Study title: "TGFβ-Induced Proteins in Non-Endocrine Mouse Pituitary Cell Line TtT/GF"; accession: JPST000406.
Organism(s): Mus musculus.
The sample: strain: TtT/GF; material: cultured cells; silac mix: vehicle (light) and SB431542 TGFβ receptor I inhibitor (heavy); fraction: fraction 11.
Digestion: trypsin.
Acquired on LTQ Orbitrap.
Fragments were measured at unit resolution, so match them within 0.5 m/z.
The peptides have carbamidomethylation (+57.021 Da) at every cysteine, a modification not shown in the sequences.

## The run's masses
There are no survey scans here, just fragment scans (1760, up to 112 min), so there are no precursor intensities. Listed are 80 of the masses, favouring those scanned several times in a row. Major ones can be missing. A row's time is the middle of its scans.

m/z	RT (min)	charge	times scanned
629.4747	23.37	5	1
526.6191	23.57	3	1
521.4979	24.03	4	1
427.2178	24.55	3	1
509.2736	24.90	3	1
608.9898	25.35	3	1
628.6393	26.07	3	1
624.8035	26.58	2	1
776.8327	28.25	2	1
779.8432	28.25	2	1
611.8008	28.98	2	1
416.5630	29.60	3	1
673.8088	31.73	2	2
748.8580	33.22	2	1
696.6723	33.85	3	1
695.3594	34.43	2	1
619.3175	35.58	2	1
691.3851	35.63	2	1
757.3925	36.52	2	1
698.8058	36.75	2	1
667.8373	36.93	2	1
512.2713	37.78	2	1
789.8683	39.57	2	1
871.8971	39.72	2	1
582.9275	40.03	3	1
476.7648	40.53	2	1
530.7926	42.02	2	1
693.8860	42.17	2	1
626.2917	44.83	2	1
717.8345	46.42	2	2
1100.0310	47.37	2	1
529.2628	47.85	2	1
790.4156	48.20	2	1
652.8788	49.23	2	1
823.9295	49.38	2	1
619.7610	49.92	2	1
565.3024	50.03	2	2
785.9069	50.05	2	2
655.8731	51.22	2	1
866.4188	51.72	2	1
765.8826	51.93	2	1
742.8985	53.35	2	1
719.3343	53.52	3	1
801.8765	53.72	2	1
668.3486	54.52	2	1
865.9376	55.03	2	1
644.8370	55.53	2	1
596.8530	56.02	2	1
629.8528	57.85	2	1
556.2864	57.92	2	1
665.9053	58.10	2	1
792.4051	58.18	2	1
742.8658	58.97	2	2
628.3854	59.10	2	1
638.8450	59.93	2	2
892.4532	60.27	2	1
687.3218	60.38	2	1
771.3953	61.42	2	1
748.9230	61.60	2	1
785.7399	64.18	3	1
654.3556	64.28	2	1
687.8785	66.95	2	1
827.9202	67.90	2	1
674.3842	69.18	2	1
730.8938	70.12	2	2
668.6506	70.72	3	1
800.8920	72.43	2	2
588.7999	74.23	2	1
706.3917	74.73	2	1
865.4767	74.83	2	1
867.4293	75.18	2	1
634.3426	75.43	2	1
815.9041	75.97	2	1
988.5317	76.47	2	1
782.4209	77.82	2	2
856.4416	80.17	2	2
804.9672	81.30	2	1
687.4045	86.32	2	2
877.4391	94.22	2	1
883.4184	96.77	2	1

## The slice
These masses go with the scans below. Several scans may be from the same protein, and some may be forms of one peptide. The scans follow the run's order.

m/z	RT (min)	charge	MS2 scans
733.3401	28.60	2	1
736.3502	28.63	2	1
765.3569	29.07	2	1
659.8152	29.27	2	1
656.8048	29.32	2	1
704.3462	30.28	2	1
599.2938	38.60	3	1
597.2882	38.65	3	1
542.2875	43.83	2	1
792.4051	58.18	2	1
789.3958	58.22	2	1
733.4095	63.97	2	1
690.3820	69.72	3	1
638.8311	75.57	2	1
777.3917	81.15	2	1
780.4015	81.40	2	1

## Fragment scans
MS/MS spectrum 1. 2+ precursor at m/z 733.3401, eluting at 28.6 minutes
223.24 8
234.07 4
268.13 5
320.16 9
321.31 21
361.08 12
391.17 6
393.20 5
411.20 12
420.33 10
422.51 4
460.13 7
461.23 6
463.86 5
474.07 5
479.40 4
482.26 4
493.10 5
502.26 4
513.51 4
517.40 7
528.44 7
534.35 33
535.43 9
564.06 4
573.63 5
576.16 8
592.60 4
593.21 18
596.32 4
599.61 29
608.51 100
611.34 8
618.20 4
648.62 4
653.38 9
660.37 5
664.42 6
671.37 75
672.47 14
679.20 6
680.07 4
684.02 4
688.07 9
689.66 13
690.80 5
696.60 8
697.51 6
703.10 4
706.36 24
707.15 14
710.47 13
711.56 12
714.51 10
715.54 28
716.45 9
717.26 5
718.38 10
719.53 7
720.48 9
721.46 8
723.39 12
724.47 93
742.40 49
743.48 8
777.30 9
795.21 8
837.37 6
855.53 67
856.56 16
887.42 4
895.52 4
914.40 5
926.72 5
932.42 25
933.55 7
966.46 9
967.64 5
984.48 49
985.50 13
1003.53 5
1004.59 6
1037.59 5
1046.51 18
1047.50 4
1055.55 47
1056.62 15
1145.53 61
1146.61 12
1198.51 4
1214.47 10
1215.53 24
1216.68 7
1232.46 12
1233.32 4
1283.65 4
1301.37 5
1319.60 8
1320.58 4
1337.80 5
Ranked matches:
#1 SYCAEIAHNVSSK | 99%
From: Large ribosomal subunit protein eL32 (Rpl32, P62911)
Assigned peaks:
mz,ion
608.51,y11 2+
724.47,precursor-H2O 2+
671.37,y6
855.53,y8
1145.53,b10
984.48,y9
742.40,y7
1055.55,y10
534.35,y5
932.42,b8
706.36,b6-H2O
1215.53,y11 or b11-NH3
321.31,y3
593.21,b5-H2O
1046.51,b9
856.56,y8 iso1
1056.62,y10 iso1
672.47,y6 iso1
985.50,y9 iso1
1232.46,b11
411.20,b3
1146.61,b10 iso1
1214.47,b11-H2O
420.33,y4
777.30,b7-H2O
653.38,y6-H2O
535.43,y5 iso1
795.21,b7
611.34,b5
743.48,y7 iso1
223.24,a2
1319.60,b12
528.44,y10 2+
933.55,b8 iso1
393.20,b3-H2O
1037.59,y10-H2O
914.40,b8-H2O
1320.58,b12 iso1
1233.32,b11 iso1
1198.51,y11-NH3
1047.50,b9 iso1
482.26,b4

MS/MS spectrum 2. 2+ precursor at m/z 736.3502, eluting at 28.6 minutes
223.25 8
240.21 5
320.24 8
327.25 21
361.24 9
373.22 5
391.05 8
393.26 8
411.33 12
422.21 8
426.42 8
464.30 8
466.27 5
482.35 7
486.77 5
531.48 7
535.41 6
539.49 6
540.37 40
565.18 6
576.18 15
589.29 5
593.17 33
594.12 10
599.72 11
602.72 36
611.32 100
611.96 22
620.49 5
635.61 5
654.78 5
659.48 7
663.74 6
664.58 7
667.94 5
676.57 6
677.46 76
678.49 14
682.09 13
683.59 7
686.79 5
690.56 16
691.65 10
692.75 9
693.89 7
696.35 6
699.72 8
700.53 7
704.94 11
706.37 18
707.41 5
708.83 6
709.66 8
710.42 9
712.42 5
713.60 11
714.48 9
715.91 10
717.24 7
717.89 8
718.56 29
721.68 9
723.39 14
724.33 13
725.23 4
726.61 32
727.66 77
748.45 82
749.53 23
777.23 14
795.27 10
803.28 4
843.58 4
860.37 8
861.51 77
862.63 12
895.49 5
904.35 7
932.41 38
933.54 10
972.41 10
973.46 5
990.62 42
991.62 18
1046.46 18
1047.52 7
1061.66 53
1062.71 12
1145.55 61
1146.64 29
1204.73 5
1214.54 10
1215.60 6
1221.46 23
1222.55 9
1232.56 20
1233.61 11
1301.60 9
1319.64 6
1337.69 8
Against scan 1, the neutral mass is about 6.02 Da heavier. Shared peaks include that scan's b4, b7, b8, b9, b10, b11 and b12. Shifted by that mass: that scan's y3 to 327.25, y4 to 426.42, y5 to 540.37, y6 to 677.46, y7 to 748.45.
Ranked matches:
#1 SYCAEIAHNVSSK[+6.0201] | 99%
From: Large ribosomal subunit protein eL32 (Rpl32, P62911)
Assigned peaks:
mz,ion
611.32,b5 or y11 2+
748.45,y7
727.66,precursor-H2O 2+
861.51,y8
677.46,y6
1145.55,b10
1061.66,y10
990.62,y9
540.37,y5
932.41,b8
593.17,b5-H2O
1146.64,b10 iso1
749.53,y7 iso1
327.25,y3
1232.56,b11
1046.46,b9
706.37,b6-H2O
991.62,y9 iso1
678.49,y6 iso1
1062.71,y10 iso1
862.63,y8 iso1
1233.61,b11 iso1
594.12,b5-H2O iso1
795.27,b7
933.54,b8 iso1
1214.54,b11-H2O
1301.60,b12-H2O
393.26,b3-H2O
464.30,b4-H2O
223.25,a2 or y2-NH3
426.42,y4
659.48,y6-H2O
1047.52,b9 iso1
531.48,y10 2+
482.35,b4
696.35,a6
1319.64,b12
707.41,b6-H2O iso1
240.21,y2
843.58,y8-H2O

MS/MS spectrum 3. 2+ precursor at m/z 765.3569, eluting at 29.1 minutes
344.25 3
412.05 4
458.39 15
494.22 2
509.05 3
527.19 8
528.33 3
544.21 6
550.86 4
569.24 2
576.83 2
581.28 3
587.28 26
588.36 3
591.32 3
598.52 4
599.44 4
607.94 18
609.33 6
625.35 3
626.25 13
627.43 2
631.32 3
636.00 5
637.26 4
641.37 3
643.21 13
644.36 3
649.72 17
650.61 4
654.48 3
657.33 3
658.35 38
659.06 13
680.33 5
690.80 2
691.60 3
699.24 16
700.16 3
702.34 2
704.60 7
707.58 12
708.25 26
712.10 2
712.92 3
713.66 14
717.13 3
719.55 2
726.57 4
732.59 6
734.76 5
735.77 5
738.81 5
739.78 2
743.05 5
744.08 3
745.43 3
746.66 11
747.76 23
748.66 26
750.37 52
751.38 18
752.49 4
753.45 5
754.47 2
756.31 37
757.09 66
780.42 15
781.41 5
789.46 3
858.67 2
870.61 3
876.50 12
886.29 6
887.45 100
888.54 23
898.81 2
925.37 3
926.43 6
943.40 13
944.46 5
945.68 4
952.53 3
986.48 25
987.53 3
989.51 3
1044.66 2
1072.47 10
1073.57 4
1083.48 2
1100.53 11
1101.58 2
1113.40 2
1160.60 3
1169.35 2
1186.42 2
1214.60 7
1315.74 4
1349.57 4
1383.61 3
Ranked matches:
#1 DVTNNVHYENYR[+6.0201] | 99%
From: Septin-7 (Septin7, O55131)
Assigned peaks:
mz,ion
887.45,y6
750.37,y5
658.35,y10 2+
756.31,precursor-H2O 2+
587.28,y4
986.48,y7
888.54,y6 iso1
751.38,y5 iso1
607.94,y9 2+
458.39,y3
780.42,b7
626.25,b6-NH3
643.21,b6
943.40,b8
1100.53,y8
1072.47,b9
527.19,b5-NH3
1214.60,y9
926.43,b8-NH3
544.21,b5
781.41,b7 iso1
944.46,b8 iso1
1349.57,b11
1073.57,b9 iso1
925.37,b8-H2O
344.25,y2
588.36,y4 iso1
528.33,b5-NH3 iso1
625.35,b6-H2O
644.36,b6 iso1
987.53,y7 iso1
569.24,y4-H2O
1186.42,b10
1101.58,y8 iso1
1083.48,y8-NH3
627.43,b6-NH3 iso1

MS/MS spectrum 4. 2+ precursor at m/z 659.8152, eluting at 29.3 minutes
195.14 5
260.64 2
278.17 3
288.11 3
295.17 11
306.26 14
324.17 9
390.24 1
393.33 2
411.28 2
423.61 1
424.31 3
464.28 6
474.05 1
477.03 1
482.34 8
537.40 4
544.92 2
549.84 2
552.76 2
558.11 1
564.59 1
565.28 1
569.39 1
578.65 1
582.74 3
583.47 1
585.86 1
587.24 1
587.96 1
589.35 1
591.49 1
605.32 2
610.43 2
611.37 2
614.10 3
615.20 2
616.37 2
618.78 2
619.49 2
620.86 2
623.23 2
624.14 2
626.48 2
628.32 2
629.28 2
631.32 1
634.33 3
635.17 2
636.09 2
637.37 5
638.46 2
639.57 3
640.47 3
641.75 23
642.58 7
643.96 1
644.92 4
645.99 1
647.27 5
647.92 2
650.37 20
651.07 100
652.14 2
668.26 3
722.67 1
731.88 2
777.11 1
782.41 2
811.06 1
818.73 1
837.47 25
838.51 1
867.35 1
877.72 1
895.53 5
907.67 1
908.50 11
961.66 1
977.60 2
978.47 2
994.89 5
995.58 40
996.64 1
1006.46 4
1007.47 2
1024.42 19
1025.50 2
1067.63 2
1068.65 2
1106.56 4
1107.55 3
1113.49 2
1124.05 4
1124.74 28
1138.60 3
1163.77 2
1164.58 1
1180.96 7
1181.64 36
Ranked matches:
#1 HGESAWNLENR[+6.0201] | 99%
From: Phosphoglycerate mutase 1 (Pgam1, Q9DBJ1)
Assigned peaks:
mz,ion
651.07,precursor-H2O 2+
995.58,y8
1181.64,y10
1124.74,y9
837.47,y6
650.37,b6-H2O
1024.42,b9
306.26,b3-H2O
908.50,y7
295.17,y2
324.17,b3
482.34,b5
464.28,b5-H2O
895.53,b8
195.14,b2
537.40,y4
1006.46,b9-H2O
1106.56,y9-H2O
424.31,y3
668.26,b6
1138.60,b10
278.17,y2-NH3
634.33,y5-NH3
782.41,b7
977.60,y8-H2O
393.33,b4-H2O
1025.50,b9 iso1
996.64,y8 iso1
838.51,y6 iso1

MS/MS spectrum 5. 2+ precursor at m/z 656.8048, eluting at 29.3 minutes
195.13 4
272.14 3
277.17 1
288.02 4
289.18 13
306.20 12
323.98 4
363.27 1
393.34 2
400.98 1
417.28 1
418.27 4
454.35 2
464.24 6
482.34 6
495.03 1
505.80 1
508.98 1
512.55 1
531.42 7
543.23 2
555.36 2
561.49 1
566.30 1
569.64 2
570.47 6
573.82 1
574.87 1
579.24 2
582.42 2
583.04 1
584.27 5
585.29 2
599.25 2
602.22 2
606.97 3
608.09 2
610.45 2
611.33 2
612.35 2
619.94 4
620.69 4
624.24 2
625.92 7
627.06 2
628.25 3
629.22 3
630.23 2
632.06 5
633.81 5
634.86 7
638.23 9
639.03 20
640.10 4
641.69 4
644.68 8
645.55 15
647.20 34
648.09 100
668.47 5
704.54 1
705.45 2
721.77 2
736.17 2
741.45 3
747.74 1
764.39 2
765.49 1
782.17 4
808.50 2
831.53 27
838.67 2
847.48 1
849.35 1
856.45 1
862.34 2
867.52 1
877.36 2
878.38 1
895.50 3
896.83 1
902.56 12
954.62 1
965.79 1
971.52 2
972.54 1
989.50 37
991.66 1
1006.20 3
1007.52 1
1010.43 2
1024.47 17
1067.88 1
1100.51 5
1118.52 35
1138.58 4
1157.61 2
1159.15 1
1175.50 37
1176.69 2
Compared with scan 4, the neutral mass is about 6.02 Da lighter. Shared peaks include that scan's b2, b5, b6, b8, b9 and b10. Shifted by that mass: that scan's y2 to 289.18, y3 to 418.27, y4 to 531.42, y6 to 831.53, y7 to 902.56.
Ranked matches:
#1 HGESAWNLENR | 99%
From: Phosphoglycerate mutase 1 (Pgam1, Q9DBJ1)
Assigned peaks:
mz,ion
648.09,precursor-H2O 2+
989.50,y8
1175.50,y10
1118.52,y9
831.53,y6
1024.47,b9
645.55,y5
289.18,y2
306.20,b3-H2O
902.56,y7
531.42,y4
482.34,b5
464.24,b5-H2O
1100.51,y9-H2O
668.47,b6
418.27,y3
195.13,b2
1138.58,b10
895.50,b8
272.14,y2-NH3
1176.69,y10 iso1
1157.61,y10-H2O
971.52,y8-H2O
393.34,b4-H2O

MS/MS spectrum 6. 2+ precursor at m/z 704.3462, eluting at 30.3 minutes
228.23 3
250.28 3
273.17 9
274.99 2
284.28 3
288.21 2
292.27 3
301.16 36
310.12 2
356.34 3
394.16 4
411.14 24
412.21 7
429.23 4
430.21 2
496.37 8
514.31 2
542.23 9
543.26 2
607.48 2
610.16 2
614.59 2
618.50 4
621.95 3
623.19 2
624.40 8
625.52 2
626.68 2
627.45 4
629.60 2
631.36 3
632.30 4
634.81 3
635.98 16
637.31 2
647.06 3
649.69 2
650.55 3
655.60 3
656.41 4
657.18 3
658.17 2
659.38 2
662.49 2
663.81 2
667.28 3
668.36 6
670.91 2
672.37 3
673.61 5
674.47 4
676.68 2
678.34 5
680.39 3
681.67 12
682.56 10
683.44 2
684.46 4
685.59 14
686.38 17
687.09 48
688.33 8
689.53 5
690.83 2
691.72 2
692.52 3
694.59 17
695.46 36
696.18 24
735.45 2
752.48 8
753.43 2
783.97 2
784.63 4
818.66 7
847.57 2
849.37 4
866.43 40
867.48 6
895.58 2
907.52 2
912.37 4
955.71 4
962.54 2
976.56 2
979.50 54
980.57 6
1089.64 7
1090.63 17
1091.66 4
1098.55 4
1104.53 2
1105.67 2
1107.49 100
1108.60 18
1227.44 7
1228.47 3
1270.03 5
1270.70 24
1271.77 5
Ranked matches:
#1 HYQINQQWER[+6.0201] | 99%
From: Fibronectin (Fn1, P11276)
Assigned peaks:
mz,ion
1107.49,y8
979.50,y7
866.43,y6
695.46,precursor-H2O 2+
301.16,b2
1270.70,y9
411.14,b3-H2O
696.18,precursor-NH3 2+
1108.60,y8 iso1
1090.63,y8-NH3
635.98,y9 2+
273.17,a2
542.23,b4
496.37,y3
624.40,y4
752.48,y5
1089.64,y8-H2O
1227.44,b9
980.57,y7 iso1
867.48,y6 iso1
1271.77,y9 iso1
656.41,b5
1098.55,b8
429.23,b3
912.37,b7
849.37,y6-NH3
1091.66,y8-NH3 iso1
292.27,y2-H2O
1228.47,b9 iso1
514.31,a4
735.45,y5-NH3
543.26,b4 iso1
625.52,y4 iso1
753.43,y5 iso1
430.21,b3 iso1

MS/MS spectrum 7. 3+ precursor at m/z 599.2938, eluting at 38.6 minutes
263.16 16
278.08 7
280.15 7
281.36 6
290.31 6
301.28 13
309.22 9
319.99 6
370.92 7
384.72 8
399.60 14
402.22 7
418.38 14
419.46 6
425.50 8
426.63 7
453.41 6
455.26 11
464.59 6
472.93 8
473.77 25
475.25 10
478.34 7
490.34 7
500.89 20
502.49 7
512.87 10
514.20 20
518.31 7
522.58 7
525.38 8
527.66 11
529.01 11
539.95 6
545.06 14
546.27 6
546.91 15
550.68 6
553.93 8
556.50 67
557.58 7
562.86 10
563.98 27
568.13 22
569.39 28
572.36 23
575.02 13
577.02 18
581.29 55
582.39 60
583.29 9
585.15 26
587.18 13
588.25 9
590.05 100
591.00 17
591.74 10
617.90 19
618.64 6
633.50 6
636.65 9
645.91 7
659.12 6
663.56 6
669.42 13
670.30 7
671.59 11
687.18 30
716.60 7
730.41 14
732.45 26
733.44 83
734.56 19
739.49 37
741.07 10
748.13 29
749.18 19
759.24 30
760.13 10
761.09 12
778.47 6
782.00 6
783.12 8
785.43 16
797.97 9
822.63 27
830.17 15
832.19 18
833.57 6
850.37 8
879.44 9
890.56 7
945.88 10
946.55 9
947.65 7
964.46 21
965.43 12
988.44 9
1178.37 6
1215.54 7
Ranked matches:
#1 HYEGLSYNVDSLHQK[+6.0201] | 99%
From: Disintegrin and metalloproteinase domain-containing protein 10 (Adam10, O35598)
Assigned peaks:
mz,ion
590.05,b10 2+
733.44,y6
739.49,y13-H2O 2+
687.18,b6
748.13,y13 2+
822.63,b14 2+
473.77,y8 2+ or b8-H2O 2+
964.46,b8
514.20,y4-NH3
734.56,y6 iso1
832.19,y7 or b7-H2O
263.16,y2-H2O
830.17,y14 2+
399.60,y10 3+
965.43,b8 iso1
946.55,y8
850.37,b7
425.50,b7 2+
1178.37,b10

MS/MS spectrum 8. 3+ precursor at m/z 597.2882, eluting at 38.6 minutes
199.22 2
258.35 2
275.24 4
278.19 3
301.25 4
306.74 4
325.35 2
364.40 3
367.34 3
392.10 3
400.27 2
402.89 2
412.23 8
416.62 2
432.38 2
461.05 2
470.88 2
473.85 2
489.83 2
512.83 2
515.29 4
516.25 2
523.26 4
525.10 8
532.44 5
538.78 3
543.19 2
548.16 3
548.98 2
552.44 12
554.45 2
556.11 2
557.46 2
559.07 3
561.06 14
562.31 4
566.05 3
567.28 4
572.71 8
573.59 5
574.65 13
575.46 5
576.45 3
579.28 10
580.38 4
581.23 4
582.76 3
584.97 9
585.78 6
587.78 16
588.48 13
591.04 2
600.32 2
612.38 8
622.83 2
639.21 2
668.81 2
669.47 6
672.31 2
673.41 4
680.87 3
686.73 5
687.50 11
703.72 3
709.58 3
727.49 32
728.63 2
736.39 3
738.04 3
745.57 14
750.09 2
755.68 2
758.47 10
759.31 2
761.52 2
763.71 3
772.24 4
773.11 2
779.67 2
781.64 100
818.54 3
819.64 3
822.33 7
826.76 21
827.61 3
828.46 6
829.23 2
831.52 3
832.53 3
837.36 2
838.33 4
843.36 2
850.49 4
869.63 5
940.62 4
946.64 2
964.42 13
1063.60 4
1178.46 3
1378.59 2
Relative to scan 7, the neutral mass is about 6.02 Da lighter. Recurring here: that scan's b6, b7, b8 and b10. Shifted by that mass, divided by the ion's charge: that scan's y6 to 727.49, y8 to 940.62, y13 2+ to 745.57.
Ranked matches:
#1 HYEGLSYNVDSLHQK | 99%
From: Disintegrin and metalloproteinase domain-containing protein 10 (Adam10, O35598)
Assigned peaks:
mz,ion
727.49,y6
826.76,y14 2+ or y7
745.57,y13 2+
964.42,b8
552.44,y9 2+
687.50,b6
758.47,b13 2+
412.23,y3
612.38,y5
532.44,b9 2+
940.62,y8
301.25,b2
850.49,b7
1063.60,b9
275.24,y2
1178.46,b10
600.32,b5
1378.59,b12
728.63,y6 iso1

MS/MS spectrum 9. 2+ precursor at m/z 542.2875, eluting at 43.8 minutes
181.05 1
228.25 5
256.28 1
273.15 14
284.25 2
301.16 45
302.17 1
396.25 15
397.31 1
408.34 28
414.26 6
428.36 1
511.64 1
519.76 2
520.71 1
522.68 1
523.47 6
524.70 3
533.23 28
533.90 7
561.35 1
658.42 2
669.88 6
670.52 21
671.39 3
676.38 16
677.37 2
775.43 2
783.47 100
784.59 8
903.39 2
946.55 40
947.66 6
Ranked matches:
#1 HYLFDVQR[+6.0201] | 99%
From: ATP synthase peripheral stalk subunit b, mitochondrial (Atp5pb, Q9CQQ7)
Assigned peaks:
mz,ion
783.47,y6
301.16,b2
946.55,y7
408.34,y3
533.23,precursor-H2O 2+
670.52,y5
676.38,b5
396.25,b3-H2O
273.15,a2
784.59,y6 iso1
414.26,b3
523.47,y4
947.66,y7 iso1
671.39,y5 iso1
677.37,b5 iso1
903.39,b7
775.43,b6
561.35,b4
397.31,b3-H2O iso1

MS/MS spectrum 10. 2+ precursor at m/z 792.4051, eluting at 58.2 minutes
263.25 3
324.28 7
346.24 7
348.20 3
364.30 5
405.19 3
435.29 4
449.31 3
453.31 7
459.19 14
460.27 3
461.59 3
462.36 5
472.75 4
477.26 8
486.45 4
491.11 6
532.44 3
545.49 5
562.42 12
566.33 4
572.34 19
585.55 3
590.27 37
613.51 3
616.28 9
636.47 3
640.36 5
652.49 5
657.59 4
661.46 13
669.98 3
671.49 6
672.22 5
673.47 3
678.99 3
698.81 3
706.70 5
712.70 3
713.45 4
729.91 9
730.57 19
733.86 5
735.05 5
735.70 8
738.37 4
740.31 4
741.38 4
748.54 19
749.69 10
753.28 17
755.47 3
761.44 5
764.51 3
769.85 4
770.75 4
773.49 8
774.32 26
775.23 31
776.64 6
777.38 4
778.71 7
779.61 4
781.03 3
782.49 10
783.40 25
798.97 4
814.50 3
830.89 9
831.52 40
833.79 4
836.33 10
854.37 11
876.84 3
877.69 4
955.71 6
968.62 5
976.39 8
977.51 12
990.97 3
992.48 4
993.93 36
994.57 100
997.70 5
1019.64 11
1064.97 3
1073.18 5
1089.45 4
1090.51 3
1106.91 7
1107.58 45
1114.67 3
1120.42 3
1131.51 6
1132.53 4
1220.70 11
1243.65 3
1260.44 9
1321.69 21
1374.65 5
Ranked matches:
#1 YVTLIYTNYENGK[+6.0201] | 99%
From: Glutathione S-transferase P 1 (Gstp1, P19157)
Assigned peaks:
mz,ion
994.57,y8
1107.58,y9
831.52,y7
590.27,b5
783.40,precursor-H2O 2+
1321.69,y11
572.34,b5-H2O
730.57,y6
753.28,b6
459.19,b4-H2O
661.46,y11 2+
977.51,y8-NH3
562.42,a5
854.37,b7
1220.70,y10
836.33,b7-H2O
616.28,y5
1260.44,b10
477.26,b4
976.39,y8-H2O
346.24,b3-H2O
324.28,y3
453.31,y4
1131.51,b9
1374.65,b11
364.30,b3
968.62,b8
435.29,y4-H2O
1132.53,b9 iso1
1114.67,b9-NH3
460.27,b4-H2O iso1
263.25,b2
1243.65,b10-NH3
449.31,a4

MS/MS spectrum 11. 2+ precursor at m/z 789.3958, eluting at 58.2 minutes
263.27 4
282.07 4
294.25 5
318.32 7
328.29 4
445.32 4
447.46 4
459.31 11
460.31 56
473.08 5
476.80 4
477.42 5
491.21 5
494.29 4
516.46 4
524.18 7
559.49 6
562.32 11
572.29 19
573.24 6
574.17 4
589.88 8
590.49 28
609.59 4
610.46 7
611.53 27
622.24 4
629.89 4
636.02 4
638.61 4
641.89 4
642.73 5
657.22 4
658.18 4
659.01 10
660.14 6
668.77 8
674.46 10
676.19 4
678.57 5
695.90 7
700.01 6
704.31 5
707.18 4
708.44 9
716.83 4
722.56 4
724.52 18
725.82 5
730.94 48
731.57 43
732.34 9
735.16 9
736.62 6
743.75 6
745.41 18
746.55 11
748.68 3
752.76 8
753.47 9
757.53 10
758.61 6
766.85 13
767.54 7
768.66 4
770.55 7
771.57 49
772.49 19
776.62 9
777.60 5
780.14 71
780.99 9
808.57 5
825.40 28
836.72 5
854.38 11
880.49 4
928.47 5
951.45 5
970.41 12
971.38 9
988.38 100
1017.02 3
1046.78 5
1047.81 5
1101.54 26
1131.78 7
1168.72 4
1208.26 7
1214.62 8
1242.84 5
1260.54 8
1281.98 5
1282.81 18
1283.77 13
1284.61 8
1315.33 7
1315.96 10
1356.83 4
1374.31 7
Relative to scan 10, this peptide measures about 6.02 Da lighter. Shared peaks include that scan's b2, b4, b5, b6, b7, b9 and b10. Moved by the same mass: that scan's y3 to 318.32, y5 to 610.46, y6 to 724.52, y7 to 825.40, y8 to 988.38.
Ranked matches:
#1 YVTLIYTNYENGK | 99%
From: Glutathione S-transferase P 1 (Gstp1, P19157)
Assigned peaks:
mz,ion
988.38,y8
780.14,precursor-H2O 2+
825.40,y7
590.49,b5
1101.54,y9
572.29,b5-H2O
724.52,y6
970.41,y8-H2O
562.32,a5
854.38,b7
459.31,b4-H2O
753.47,b6
971.38,y8-H2O iso1
1260.54,b10
1214.62,y10
610.46,y5
318.32,y3
1131.78,b9
573.24,b5-H2O iso1
951.45,b8-NH3
477.42,b4
263.27,b2

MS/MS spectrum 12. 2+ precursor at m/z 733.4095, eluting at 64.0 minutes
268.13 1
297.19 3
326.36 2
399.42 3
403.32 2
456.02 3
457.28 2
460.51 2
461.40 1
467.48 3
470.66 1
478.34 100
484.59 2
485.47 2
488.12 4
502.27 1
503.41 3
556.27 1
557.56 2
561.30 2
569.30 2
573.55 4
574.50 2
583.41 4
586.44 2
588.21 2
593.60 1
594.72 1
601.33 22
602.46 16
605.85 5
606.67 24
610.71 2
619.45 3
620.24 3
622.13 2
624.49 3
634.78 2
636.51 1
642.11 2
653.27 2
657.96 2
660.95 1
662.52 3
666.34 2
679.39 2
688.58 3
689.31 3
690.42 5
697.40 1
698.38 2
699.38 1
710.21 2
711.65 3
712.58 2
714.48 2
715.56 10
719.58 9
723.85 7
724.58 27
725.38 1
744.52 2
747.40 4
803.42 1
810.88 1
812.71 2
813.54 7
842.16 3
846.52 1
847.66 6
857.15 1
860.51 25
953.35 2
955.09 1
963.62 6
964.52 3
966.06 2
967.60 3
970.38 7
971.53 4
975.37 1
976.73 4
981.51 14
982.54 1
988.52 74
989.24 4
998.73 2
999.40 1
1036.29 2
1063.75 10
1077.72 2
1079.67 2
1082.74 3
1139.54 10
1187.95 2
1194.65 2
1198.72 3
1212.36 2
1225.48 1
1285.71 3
Ranked matches:
#1 AAFLSEQLQPLSR[+6.0201] | 99%
From: Integrin alpha-3 (Itga3, Q62470)
Assigned peaks:
mz,ion
478.34,y4
988.52,b9
724.58,precursor-H2O 2+
860.51,b8
606.67,y5
601.33,b6-H2O
1063.75,y9
719.58,y6
847.66,y7
747.40,b7
976.73,y8
662.52,y11 2+
1285.71,b12
619.45,b6
1198.72,b11
403.32,b4
460.51,y4-H2O

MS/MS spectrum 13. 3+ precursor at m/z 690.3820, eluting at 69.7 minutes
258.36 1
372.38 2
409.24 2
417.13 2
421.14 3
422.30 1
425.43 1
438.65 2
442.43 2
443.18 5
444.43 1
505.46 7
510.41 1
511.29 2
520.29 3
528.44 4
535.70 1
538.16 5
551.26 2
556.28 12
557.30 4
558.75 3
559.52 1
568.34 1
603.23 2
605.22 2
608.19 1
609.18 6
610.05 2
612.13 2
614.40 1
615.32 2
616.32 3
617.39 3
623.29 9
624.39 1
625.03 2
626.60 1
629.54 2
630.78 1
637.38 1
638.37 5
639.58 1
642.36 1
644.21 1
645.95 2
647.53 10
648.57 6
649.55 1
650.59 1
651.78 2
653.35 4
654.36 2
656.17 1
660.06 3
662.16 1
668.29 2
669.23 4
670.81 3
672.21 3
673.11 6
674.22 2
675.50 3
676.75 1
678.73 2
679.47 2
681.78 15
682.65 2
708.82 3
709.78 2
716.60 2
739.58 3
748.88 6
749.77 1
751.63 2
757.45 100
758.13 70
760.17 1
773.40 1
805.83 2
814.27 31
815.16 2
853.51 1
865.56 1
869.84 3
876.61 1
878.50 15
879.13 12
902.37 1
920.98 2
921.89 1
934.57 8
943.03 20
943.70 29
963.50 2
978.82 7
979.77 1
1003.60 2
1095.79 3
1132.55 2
Ranked matches:
#1 LAEELPSLTHLNLSGNNLK[+6.0201] | 99%
From: Acidic leucine-rich nuclear phosphoprotein 32 family member B (Anp32b, Q9EST5)
Assigned peaks:
mz,ion
757.45,y14 2+
814.27,y15 2+
943.03,y17 2+
878.50,y16 2+
556.28,b5
623.29,y17-H2O 3+ or y17-NH3 3+
443.18,b4
638.37,y6
653.35,b6
557.30,b5 iso1
708.82,y13 2+
660.06,b12 2+
654.36,b6 iso1

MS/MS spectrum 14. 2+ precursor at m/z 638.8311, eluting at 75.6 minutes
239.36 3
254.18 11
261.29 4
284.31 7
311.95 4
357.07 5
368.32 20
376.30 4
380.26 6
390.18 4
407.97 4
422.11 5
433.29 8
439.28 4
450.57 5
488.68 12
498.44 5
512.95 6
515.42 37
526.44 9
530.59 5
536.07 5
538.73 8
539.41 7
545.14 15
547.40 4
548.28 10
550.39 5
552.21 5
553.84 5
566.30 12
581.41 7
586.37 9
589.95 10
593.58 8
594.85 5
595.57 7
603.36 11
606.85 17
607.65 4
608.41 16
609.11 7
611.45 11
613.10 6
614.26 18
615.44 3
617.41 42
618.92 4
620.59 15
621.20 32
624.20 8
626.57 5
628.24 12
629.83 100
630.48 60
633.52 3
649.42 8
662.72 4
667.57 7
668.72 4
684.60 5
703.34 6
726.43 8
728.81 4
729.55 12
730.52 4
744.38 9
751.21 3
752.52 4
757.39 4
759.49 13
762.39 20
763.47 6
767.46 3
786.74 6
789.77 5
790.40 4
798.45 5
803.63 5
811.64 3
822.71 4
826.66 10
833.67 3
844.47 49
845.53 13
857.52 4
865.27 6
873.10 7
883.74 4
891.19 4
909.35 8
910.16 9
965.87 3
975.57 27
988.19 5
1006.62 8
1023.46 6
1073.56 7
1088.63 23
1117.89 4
Ranked matches:
#1 STLMDTLFNTK[+6.0201] | 99%
From: Septin-11 (Septin11, Q8C1B7) (or a close relative)
Assigned peaks:
mz,ion
629.83,precursor-H2O 2+
844.47,y7
515.42,y4
975.57,y8
1088.63,y9
368.32,y3
762.39,b7
845.53,y7 iso1
729.55,y6
611.45,y5-NH3
254.18,y2
548.28,b5
744.38,b7-H2O
586.37,y10-H2O 2+
649.42,b6
433.29,b4
763.47,b7 iso1
1023.46,b9
730.52,y6 iso1

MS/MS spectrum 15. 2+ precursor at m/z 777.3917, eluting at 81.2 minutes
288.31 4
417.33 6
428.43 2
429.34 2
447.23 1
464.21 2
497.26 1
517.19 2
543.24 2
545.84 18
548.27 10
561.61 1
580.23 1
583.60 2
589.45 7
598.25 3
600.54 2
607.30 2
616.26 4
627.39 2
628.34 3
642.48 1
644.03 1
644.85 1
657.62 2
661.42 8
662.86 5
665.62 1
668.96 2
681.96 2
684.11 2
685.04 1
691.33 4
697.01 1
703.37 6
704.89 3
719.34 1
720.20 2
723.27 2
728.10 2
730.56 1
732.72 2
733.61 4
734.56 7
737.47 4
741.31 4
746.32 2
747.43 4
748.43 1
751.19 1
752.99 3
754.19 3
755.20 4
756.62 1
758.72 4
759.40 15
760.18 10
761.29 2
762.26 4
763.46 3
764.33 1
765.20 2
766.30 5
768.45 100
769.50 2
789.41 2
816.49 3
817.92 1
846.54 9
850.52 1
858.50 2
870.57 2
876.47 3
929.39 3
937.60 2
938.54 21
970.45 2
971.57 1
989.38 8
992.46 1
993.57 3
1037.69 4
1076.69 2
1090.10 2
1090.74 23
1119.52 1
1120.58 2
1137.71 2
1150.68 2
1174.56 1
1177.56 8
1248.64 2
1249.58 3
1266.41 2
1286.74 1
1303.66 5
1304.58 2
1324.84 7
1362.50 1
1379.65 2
Ranked matches:
#1 QTFSPFGQIMEIR | 99%
From: Cytotoxic granule associated RNA binding protein TIA1 (Tia1, P52912) (or a close relative)
Assigned peaks:
mz,ion
768.45,precursor-H2O 2+
1090.74,y9
545.84,y9 2+
548.27,y4
846.54,y7
1177.56,y10
989.38,b9-NH3
661.42,y5
1324.84,y11
589.45,y10 2+
417.33,y3
747.43,b7-H2O
691.33,b6-NH3
737.47,a7
288.31,y2
1249.58,b11-NH3
993.57,y8
876.47,b8-NH3
789.41,y6

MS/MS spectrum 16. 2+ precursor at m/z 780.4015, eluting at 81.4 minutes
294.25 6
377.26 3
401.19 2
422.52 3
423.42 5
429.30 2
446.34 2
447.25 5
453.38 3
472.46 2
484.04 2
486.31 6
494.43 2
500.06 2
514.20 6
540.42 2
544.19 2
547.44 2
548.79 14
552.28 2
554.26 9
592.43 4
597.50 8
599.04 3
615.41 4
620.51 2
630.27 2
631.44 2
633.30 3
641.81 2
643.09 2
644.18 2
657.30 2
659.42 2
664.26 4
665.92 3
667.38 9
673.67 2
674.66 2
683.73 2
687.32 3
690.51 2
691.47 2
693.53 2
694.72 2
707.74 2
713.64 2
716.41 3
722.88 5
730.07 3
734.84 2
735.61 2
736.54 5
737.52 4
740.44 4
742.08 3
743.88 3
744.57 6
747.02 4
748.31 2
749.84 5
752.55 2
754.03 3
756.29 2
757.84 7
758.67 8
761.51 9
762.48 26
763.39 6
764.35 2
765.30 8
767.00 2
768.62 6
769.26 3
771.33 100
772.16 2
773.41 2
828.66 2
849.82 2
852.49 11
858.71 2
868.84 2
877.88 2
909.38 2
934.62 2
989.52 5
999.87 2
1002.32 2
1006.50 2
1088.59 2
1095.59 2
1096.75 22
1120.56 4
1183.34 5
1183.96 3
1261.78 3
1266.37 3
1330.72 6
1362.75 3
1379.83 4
Compared with scan 15, the neutral mass is about 6.02 Da heavier. Shifted by that mass: scan 15's y2 to 294.25, y3 to 423.42, y4 to 554.26, y5 to 667.38, y7 to 852.49.
Ranked matches:
#1 QTFSPFGQIMEIR[+6.0201] | 99%
From: Cytotoxic granule associated RNA binding protein TIA1 (Tia1, P52912) (or a close relative)
Assigned peaks:
mz,ion
771.33,precursor-H2O 2+
1096.75,y9
548.79,y9 2+
852.49,y7
667.38,y5
554.26,y4
765.30,b7
1330.72,y11
294.25,y2
989.52,b9-NH3
447.25,b4-NH3
423.42,y3
1120.56,b10-NH3
1379.83,b12
377.26,b3
1362.75,b12-NH3
446.34,b4-H2O
748.31,b7-NH3
1006.50,b9

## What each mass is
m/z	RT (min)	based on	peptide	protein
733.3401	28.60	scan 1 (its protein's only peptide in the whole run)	SYCAEIAHNVSSK	Rpl32 (rests on one peptide)
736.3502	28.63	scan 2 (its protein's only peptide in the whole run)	SYCAEIAHNVSSK[+6.0201]	Rpl32 (rests on one peptide)
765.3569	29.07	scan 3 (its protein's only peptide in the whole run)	DVTNNVHYENYR[+6.0201]	Septin7 (rests on one peptide)
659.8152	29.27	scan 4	HGESAWNLENR[+6.0201]	Pgam1
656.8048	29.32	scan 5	HGESAWNLENR	Pgam1
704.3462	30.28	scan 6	HYQINQQWER[+6.0201]	Fn1
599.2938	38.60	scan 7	HYEGLSYNVDSLHQK[+6.0201]	Adam10
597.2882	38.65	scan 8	HYEGLSYNVDSLHQK	Adam10
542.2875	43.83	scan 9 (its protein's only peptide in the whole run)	HYLFDVQR[+6.0201]	Atp5pb (rests on one peptide)
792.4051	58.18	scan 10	YVTLIYTNYENGK[+6.0201]	Gstp1
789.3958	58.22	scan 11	YVTLIYTNYENGK	Gstp1
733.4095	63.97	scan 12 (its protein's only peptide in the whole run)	AAFLSEQLQPLSR[+6.0201]	Itga3 (rests on one peptide)
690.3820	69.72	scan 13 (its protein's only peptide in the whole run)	LAEELPSLTHLNLSGNNLK[+6.0201]	Anp32b (rests on one peptide)
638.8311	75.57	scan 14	STLMDTLFNTK[+6.0201]	Septin11 (or a close relative)
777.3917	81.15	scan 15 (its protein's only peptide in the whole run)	QTFSPFGQIMEIR	Tia1 (or a close relative) (rests on one peptide)
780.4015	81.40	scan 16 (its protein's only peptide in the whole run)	QTFSPFGQIMEIR[+6.0201]	Tia1 (or a close relative) (rests on one peptide)